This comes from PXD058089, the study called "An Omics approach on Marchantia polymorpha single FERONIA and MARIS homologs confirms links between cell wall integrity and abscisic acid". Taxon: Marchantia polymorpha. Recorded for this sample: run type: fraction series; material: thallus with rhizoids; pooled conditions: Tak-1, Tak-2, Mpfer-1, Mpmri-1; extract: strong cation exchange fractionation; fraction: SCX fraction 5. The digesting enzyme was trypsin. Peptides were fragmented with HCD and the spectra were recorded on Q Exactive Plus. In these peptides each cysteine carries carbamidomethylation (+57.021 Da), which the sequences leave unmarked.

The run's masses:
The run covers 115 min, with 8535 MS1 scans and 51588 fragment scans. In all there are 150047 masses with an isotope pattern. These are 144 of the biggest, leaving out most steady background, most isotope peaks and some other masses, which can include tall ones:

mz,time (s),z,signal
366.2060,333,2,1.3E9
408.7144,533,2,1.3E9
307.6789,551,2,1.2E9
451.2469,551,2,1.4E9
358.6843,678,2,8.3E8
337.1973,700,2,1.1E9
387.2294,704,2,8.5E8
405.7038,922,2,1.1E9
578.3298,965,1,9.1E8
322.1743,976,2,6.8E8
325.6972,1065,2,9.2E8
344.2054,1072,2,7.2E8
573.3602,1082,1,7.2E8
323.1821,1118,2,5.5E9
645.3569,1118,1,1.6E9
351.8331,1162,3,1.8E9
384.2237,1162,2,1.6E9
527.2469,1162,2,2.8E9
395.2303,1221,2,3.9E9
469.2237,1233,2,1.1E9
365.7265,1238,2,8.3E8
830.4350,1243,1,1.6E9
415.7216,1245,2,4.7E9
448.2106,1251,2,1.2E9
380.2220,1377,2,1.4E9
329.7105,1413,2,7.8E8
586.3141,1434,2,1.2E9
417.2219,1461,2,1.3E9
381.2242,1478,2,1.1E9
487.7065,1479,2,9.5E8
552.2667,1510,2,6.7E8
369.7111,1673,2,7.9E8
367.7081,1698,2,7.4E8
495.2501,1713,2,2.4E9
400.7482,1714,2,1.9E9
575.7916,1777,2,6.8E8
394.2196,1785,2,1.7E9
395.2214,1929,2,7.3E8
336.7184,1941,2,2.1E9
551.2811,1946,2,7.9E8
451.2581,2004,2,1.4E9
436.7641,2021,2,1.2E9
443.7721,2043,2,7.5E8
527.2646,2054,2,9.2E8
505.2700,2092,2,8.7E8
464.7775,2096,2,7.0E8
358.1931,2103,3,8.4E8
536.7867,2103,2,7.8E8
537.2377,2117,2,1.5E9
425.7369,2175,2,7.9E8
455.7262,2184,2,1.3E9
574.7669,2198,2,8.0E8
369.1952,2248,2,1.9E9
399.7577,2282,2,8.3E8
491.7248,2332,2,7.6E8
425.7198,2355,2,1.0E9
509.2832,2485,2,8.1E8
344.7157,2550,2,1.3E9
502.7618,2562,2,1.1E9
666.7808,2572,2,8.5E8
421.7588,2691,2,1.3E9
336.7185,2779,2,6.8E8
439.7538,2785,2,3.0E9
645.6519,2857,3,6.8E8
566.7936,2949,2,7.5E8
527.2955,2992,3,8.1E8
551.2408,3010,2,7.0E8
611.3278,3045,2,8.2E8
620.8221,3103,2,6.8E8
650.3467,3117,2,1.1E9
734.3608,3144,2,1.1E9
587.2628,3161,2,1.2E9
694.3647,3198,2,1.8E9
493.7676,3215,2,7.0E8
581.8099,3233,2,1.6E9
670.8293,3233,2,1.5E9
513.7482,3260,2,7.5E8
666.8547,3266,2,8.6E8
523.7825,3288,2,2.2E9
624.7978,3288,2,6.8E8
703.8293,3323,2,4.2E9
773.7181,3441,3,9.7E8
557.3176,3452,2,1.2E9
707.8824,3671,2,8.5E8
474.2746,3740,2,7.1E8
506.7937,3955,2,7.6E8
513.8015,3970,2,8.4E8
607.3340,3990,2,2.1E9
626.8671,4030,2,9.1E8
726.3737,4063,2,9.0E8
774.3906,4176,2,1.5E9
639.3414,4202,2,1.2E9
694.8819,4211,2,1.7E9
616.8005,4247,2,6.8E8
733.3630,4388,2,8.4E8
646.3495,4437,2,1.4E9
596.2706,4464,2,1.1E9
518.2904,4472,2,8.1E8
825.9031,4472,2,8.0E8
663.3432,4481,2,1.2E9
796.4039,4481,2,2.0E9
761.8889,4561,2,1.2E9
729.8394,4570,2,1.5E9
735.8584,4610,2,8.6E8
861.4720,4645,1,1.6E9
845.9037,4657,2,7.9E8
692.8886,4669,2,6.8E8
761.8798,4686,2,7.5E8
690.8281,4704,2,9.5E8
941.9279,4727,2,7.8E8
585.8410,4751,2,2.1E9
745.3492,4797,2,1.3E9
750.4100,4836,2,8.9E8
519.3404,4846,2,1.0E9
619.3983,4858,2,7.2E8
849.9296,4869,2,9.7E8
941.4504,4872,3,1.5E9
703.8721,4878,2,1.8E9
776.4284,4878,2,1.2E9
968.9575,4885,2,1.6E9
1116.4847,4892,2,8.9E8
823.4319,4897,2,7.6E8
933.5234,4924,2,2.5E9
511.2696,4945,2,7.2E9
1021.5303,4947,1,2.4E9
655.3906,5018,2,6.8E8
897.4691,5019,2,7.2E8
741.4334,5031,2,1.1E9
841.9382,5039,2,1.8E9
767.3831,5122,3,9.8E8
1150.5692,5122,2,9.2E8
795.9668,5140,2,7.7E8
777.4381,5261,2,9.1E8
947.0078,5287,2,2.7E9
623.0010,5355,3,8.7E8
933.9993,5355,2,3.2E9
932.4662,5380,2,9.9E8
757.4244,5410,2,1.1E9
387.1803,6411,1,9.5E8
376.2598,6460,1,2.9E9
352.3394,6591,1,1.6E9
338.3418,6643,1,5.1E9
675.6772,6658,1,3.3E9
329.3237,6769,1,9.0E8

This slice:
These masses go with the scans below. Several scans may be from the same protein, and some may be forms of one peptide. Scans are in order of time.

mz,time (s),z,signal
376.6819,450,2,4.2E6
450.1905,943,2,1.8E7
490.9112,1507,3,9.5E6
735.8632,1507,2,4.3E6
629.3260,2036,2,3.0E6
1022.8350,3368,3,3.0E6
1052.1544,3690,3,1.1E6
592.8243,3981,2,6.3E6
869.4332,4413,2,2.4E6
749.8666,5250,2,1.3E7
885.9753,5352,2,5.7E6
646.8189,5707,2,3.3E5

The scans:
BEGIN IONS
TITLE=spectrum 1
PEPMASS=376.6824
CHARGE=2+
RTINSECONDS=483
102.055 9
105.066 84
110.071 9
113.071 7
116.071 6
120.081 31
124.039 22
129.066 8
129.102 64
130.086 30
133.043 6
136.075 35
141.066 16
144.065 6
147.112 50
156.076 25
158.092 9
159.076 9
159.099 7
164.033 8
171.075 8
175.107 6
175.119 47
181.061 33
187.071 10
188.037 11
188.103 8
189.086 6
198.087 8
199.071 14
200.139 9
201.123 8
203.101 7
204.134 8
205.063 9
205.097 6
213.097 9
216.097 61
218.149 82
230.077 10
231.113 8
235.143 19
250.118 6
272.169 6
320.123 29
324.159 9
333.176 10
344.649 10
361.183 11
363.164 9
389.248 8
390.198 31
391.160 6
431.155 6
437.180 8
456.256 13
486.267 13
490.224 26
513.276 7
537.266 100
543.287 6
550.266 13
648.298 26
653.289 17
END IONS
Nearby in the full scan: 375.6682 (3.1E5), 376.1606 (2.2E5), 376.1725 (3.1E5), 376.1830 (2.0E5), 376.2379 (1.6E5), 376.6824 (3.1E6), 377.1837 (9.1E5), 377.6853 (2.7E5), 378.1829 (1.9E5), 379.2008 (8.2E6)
Assigned peaks: 147.112 y1, 218.149 y2, 333.176 y3, 390.198 y4, 537.266 y5, 216.097 b2, 363.164 b3, 129.102 y1-H2O, 130.086 y1-NH3, 200.139 y2-H2O, 201.123 y2-NH3, 648.298 y6-NH3, 324.159 y6-H2O^2, 198.087 b2-H2O, 199.071 b2-NH3, 188.103 a2, 320.123 int. FGD, 391.160 int. FGDA, 120.081 imm(F)
Ranked matches:
* SQFGDAK: 85%
* something unlisted: 15%

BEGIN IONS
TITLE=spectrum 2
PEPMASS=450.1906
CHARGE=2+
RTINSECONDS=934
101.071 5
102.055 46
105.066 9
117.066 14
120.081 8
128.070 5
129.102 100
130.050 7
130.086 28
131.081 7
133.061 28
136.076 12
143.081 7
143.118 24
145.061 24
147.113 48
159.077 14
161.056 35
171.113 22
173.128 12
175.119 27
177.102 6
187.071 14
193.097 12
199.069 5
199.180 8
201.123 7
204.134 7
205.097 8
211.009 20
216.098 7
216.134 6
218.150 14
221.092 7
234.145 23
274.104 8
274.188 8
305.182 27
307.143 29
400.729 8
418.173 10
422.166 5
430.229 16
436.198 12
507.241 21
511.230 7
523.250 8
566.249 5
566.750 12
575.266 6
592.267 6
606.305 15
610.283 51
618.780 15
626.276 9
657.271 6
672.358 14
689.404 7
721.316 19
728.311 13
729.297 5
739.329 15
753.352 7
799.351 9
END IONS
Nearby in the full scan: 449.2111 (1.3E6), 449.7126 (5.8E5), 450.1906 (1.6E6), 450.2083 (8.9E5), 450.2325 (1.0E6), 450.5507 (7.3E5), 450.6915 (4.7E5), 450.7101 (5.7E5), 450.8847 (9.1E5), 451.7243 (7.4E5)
Assigned peaks: no ion series assigned
Ranked matches: no reliable match

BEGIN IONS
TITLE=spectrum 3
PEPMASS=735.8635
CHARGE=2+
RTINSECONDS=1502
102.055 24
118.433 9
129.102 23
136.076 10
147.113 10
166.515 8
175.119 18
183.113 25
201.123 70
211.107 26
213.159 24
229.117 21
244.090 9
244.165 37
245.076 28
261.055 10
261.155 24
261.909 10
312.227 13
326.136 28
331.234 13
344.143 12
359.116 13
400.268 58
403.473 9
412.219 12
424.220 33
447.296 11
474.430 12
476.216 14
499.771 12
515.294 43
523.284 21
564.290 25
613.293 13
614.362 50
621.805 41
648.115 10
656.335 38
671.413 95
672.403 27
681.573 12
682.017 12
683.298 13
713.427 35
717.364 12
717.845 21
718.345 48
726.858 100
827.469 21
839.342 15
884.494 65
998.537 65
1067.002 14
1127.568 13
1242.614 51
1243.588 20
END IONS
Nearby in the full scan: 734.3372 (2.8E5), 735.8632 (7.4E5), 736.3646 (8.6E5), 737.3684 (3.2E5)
Assigned peaks: 147.113 y1, 244.165 y2, 400.268 y3, 515.294 y4, 614.362 y5, 713.427 y6, 827.469 y7, 884.494 y8, 998.537 y9, 499.771 y9^2, 1127.568 y10, 564.290 y10^2, 1242.614 y11, 621.805 y11^2, 229.117 b2, 344.143 b3, 129.102 y1-H2O, 613.293 y11-NH3^2, 211.107 b2-H2O, 326.136 b3-H2O, 839.342 b8-H2O, 102.055 a1, 201.123 a2, 726.858 prec-H2O^2, 244.090 int. EN, 245.076 int. DE
Ranked matches:
* EVDENGNVVDRPK: 99%

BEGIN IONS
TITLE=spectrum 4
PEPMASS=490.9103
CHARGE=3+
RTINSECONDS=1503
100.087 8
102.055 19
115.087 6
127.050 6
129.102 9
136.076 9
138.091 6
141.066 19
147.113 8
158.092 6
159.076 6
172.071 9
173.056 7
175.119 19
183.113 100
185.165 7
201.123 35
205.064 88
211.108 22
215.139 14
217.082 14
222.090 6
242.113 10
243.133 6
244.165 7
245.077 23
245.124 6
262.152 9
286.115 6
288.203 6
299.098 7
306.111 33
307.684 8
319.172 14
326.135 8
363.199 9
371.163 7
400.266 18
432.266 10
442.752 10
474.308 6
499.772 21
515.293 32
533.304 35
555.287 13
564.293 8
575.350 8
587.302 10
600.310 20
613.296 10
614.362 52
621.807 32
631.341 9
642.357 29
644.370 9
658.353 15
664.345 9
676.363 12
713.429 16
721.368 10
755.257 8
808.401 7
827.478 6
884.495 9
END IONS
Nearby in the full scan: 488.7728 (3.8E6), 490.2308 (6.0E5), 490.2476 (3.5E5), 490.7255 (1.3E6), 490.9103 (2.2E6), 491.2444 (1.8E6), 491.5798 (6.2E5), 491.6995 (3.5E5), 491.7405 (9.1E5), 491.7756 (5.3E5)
Same neutral mass as scan 3, in a different charge state and at about the same time. The peaks in common include that scan's y4, y5, y6, y7, y8, y9^2, y10^2 and y11^2.
Assigned peaks: 147.113 y1, 244.165 y2, 400.266 y3, 515.293 y4, 614.362 y5, 307.684 y5^2, 713.429 y6, 827.478 y7, 884.495 y8, 442.752 y8^2, 499.772 y9^2, 564.293 y10^2, 621.807 y11^2, 129.102 y1-H2O, 555.287 y10-H2O^2, 613.296 y11-NH3^2, 211.108 b2-H2O, 326.135 b3-H2O, 102.055 a1, 201.123 a2, 286.115 int. NGN
Ranked matches:
* EVDENGNVVDRPK: 99%

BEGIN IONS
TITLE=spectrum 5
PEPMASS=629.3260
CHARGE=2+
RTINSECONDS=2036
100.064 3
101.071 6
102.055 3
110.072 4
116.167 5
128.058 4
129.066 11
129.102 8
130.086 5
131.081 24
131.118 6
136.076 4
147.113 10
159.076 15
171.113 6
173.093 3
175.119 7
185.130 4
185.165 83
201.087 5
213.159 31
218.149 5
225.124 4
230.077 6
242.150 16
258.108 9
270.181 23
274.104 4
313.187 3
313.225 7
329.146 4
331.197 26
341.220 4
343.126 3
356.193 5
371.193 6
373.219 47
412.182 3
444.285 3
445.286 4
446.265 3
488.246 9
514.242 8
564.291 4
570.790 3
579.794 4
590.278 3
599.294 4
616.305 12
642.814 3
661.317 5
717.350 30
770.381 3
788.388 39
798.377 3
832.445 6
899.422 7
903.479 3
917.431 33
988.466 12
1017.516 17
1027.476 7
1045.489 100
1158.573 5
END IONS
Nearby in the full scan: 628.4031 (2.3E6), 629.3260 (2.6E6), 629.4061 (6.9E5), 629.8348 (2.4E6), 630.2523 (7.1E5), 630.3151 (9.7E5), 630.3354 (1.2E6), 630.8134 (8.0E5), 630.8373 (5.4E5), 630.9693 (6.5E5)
Assigned peaks: 175.119 y1, 373.219 y3, 488.246 y4, 616.305 y5, 717.350 y6, 788.388 y7, 917.431 y8, 988.466 y9, 1045.489 y10, 1158.573 y11, 579.794 y11^2, 213.159 b2, 270.181 b3, 341.220 b4, 356.193 y3-NH3, 770.381 y7-H2O, 899.422 y8-H2O, 1027.476 y10-H2O, 514.242 y10-H2O^2, 570.790 y11-H2O^2, 185.165 a2, 313.225 a4, 129.066 int. GA, 171.113 int. LG, 173.093 int. AT, 201.087 int. AE, 242.150 int. LGA, 258.108 int. GAE, 329.146 int. GAEA, 371.193 int. LGAE, 101.071 imm(Q), 102.055 imm(E)
Ranked matches:
* VLGAEATQDPTR: 99%

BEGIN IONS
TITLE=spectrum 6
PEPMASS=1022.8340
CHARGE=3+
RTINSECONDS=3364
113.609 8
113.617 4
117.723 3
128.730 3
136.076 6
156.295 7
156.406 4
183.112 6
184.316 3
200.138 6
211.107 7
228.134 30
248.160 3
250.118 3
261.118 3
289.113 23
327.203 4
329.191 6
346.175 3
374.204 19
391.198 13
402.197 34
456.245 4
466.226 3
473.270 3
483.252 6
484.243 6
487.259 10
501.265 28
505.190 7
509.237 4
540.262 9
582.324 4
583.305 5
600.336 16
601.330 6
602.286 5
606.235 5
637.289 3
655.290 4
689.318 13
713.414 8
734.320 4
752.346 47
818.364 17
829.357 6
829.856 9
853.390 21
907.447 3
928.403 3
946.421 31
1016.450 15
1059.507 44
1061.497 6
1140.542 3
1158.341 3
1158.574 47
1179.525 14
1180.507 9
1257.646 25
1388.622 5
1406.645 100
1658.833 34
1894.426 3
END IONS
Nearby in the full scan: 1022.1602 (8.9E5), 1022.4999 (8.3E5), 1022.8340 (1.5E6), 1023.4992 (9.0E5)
Assigned peaks: no ion series assigned
Ranked matches: not identified

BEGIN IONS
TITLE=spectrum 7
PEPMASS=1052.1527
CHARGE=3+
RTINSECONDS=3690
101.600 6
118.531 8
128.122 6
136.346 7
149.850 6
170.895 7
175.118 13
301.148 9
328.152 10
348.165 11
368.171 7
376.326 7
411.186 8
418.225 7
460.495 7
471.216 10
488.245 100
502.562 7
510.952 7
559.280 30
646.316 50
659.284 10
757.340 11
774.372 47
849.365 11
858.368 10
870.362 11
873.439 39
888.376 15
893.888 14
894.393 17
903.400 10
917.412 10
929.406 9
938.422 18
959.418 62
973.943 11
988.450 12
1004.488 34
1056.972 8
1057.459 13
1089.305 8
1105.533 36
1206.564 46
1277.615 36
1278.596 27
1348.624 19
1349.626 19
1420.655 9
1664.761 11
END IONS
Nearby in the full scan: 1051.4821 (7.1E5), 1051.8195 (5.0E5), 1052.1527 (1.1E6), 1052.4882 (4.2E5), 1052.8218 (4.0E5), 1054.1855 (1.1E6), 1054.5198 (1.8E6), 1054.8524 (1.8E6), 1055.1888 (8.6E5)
Assigned peaks: 175.118 y1, 488.245 y4, 559.280 y5, 646.316 y6, 774.372 y7, 873.439 y8, 1004.488 y9, 1105.533 y10, 1206.564 y11, 1277.615 y12, 1664.761 y17, 659.284 b6, 888.376 b8, 959.418 b9, 938.422 b19^2, 973.943 b20^2, 471.216 y4-NH3, 757.340 y7-NH3, 870.362 b8-H2O, 858.368 b17-H2O^2, 893.888 b18-H2O^2, 894.393 b18-NH3^2, 929.406 b19-H2O^2, 301.148 int. ATQ, 328.152 int. PTE
Ranked matches:
* FSHDTATQAPTETTGSTAAATTMVQSAPSER with an M+2 precursor: 90%

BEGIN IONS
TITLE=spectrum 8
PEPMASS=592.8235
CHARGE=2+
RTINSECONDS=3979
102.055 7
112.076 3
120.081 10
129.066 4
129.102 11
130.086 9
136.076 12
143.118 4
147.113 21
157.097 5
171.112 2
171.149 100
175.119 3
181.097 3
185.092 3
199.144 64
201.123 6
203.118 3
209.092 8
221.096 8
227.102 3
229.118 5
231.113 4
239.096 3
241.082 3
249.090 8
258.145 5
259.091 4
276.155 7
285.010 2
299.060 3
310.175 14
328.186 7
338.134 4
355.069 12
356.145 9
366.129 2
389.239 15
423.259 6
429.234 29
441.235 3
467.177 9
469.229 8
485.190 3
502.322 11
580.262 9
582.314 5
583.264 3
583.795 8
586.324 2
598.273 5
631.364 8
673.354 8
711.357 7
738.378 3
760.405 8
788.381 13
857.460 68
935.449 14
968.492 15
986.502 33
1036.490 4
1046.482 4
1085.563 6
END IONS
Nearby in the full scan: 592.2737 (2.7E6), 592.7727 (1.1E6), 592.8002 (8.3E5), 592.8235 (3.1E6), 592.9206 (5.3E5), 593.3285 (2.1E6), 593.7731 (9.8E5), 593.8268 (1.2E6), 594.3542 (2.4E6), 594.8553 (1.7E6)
Assigned peaks: 147.113 y1, 276.155 y2, 389.239 y3, 502.322 y4, 631.364 y5, 760.405 y6, 857.460 y7, 429.234 y7^2, 986.502 y8, 1085.563 y9, 199.144 b2, 328.186 b3, 129.102 y1-H2O, 130.086 y1-NH3, 258.145 y2-H2O, 968.492 y8-H2O, 310.175 b3-H2O, 171.149 a2, 201.123 int. VE-CO, 209.092 int. EP-H2O, 227.102 int. EP, 229.118 int. VE, 241.082 int. EE-H2O, 259.091 int. EE, 338.134 int. EPE-H2O, 356.145 int. EPE, 469.229 int. PEEI, 485.190 int. EPEE, 582.314 int. PEEIL, 711.357 int. PEEILE, 102.055 imm(E)
Ranked matches:
* VVEPEEILEK: 99%
Apparently also in the isolation window: M[Oxidation]TFDSYLYK, 2+, precursor 592.27. Ions: 249.090 b2, 423.259 y3, 586.324 y4, 673.354 y5, 788.381 y6, 935.449 y7, 1036.490 y8

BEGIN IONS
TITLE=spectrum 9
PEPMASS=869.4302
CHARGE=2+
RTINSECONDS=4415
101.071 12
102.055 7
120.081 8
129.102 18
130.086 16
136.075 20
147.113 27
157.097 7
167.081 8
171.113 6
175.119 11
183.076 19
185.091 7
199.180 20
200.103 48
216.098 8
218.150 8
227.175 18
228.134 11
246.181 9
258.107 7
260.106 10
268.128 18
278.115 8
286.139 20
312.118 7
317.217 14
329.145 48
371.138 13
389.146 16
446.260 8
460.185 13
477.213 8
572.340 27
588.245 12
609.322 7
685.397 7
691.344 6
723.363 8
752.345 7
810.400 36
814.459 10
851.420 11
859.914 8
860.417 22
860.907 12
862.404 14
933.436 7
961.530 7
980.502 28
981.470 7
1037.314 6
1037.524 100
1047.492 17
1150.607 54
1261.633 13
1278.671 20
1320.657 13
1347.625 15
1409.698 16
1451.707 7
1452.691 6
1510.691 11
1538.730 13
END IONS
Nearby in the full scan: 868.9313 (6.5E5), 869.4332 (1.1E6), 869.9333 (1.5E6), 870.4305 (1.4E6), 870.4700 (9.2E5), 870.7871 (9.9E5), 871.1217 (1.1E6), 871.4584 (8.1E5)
Assigned peaks: 147.113 y1, 246.181 y2, 317.217 y3, 446.260 y4, 609.322 y5, 723.363 y6, 810.400 y7, 980.502 y9, 1037.524 y10, 1150.607 y11, 1278.671 y12, 1409.698 y13, 200.103 b2, 329.145 b3, 460.185 b4, 588.245 b5, 129.102 y1-H2O, 130.086 y1-NH3, 1261.633 y12-NH3, 183.076 b2-NH3, 312.118 b3-NH3, 860.417 prec-H2O^2, 860.907 prec-NH3^2, 171.113 int. LG, 228.134 int. LGG, 258.107 int. QE, 260.106 int. MQ, 278.115 int. NY, 371.138 int. QEM-H2O, 389.146 int. QEM, 101.071 imm(Q), 102.055 imm(E), 136.075 imm(Y)
Ranked matches:
* AQEMQLGGISNYEAVK: 99%

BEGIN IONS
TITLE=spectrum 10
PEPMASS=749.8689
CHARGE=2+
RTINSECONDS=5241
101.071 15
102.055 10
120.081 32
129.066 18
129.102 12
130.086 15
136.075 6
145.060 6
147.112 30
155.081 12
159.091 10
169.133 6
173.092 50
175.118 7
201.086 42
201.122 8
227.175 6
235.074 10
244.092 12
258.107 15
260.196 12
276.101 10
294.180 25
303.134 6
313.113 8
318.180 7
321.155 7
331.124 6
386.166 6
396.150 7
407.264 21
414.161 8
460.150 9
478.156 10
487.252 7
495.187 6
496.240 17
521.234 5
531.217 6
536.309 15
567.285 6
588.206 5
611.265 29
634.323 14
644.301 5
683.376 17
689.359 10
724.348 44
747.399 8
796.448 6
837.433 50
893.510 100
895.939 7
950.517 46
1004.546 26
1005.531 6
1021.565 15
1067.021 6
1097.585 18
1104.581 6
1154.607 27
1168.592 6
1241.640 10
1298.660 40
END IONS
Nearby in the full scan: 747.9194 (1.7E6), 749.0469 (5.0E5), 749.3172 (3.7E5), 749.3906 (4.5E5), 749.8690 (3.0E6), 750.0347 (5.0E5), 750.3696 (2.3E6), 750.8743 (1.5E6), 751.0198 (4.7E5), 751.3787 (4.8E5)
Assigned peaks: 147.112 y1, 294.180 y2, 496.240 y4, 611.265 y5, 724.348 y6, 837.433 y7, 950.517 y8, 1097.585 y9, 1154.607 y10, 1241.640 y11, 1298.660 y12, 201.086 b2, 258.107 b3, 129.102 y1-H2O, 130.086 y1-NH3, 531.217 b6-H2O, 644.301 b7-H2O, 173.092 a2, 145.060 int. GS, 227.175 int. LL, 318.180 int. GFL, 331.124 int. EGSG, 102.055 imm(E), 120.081 imm(F)
Ranked matches:
* AEGSGFLLLDSDFK: 90%

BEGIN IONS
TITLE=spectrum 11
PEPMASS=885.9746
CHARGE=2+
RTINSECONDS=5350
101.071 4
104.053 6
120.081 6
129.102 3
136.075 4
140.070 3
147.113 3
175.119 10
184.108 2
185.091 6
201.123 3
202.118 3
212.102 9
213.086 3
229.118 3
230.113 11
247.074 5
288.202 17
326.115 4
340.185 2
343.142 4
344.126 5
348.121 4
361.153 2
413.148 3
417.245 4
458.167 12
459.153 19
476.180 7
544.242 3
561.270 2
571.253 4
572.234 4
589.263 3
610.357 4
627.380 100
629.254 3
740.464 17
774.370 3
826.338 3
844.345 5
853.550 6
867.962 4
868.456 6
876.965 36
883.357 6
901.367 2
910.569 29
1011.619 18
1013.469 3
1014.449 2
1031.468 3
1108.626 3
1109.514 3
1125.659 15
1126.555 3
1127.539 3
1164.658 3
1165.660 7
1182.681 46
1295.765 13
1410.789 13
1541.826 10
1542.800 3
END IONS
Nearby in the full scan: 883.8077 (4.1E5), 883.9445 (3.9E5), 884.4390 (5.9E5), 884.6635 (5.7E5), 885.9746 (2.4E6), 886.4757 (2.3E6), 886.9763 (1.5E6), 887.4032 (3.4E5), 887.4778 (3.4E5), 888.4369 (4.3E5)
Assigned peaks: 175.119 y1, 288.202 y2, 417.245 y3, 627.380 y5, 740.464 y6, 853.550 y7, 910.569 y8, 1011.619 y9, 1125.659 y10, 1182.681 y11, 1295.765 y12, 1410.789 y13, 1541.826 y14, 230.113 b2, 361.153 b3, 476.180 b4, 589.263 b5, 610.357 y5-NH3, 1108.626 y10-NH3, 1165.660 y11-NH3, 212.102 b2-H2O, 213.086 b2-NH3, 343.142 b3-H2O, 344.126 b3-NH3, 458.167 b4-H2O, 459.153 b4-NH3, 571.253 b5-H2O, 572.234 b5-NH3, 629.254 b6-NH3, 844.345 b8-NH3, 901.367 b9-NH3, 1013.469 b10-H2O, 1014.449 b10-NH3, 1126.555 b11-H2O, 1127.539 b11-NH3, 101.071 a1, 202.118 a2, 561.270 a5, 876.965 prec-H2O^2, 201.123 int. DL-CO, 229.118 int. DL, 247.074 int. MD, 340.185 int. PLE, 348.121 int. TMD, 104.053 imm(M)
Ranked matches:
* QTMDLGNTGLIPLEIR: 99%

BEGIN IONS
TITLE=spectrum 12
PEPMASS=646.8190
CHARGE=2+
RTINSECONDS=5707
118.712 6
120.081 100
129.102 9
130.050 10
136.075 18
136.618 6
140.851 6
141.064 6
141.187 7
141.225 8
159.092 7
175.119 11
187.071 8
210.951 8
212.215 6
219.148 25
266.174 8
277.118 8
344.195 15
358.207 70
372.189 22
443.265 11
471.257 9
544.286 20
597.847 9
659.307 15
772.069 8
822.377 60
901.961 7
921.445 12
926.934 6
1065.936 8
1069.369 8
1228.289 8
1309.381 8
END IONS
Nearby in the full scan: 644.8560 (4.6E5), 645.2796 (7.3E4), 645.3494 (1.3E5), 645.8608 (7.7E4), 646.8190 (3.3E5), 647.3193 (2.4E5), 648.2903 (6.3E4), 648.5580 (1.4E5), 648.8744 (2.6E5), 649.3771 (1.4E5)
Assigned peaks: 358.207 y4, 544.286 y5, 659.307 y6, 822.377 y7, 921.445 y8, 372.189 b3, 471.257 b4, 129.102 y1-H2O, 344.195 a3, 443.265 a4, 120.081 imm(F), 136.075 imm(Y), 159.092 imm(W)
Ranked matches:
* [Gln->pyro-Glu]-QLFVYDWPGGK: 99%

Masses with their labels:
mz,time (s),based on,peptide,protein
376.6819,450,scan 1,SQFGDAK,Uncharacterized protein (A0A176WE89)
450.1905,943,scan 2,unlabelled,-
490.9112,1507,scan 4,EVDENGNVVDRPK,Uncharacterized protein (A0A176WE89)
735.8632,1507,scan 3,EVDENGNVVDRPK,Uncharacterized protein (A0A176WE89)
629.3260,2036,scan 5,VLGAEATQDPTR,Uncharacterized protein (A0A176WE89)
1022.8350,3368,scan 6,unlabelled,-
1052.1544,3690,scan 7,FSHDTATQAPTETTGSTAAATTMVQSAPSER with an M+2 precursor,Uncharacterized protein (A0A176WE89)
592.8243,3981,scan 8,VVEPEEILEK,Methanethiol oxidase (A0A176VE88)
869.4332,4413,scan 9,AQEMQLGGISNYEAVK,Uncharacterized protein (A0A176WE89)
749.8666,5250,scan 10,AEGSGFLLLDSDFK,Methanethiol oxidase (A0A176VE88)
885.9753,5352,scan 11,QTMDLGNTGLIPLEIR,Methanethiol oxidase (A0A176VE88)
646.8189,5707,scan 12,[Gln->pyro-Glu]-QLFVYDWPGGK,Methanethiol oxidase (A0A176VE88)

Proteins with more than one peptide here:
- Scans 1, 3, 4, 5, 7 and 9: 5 peptides of Uncharacterized protein (AXG93_2018s1200, A0A176WE89). These scans cover residues 53-83, 205-220, 272-284, 358-364 and 507-518 of its 698 residues.
- Scans 8, 10, 11 and 12: 4 peptides of Methanethiol oxidase (AXG93_4101s1030, A0A176VE88). These scans cover residues 138-147, 176-189, 244-254 and 257-272 of its 490 residues.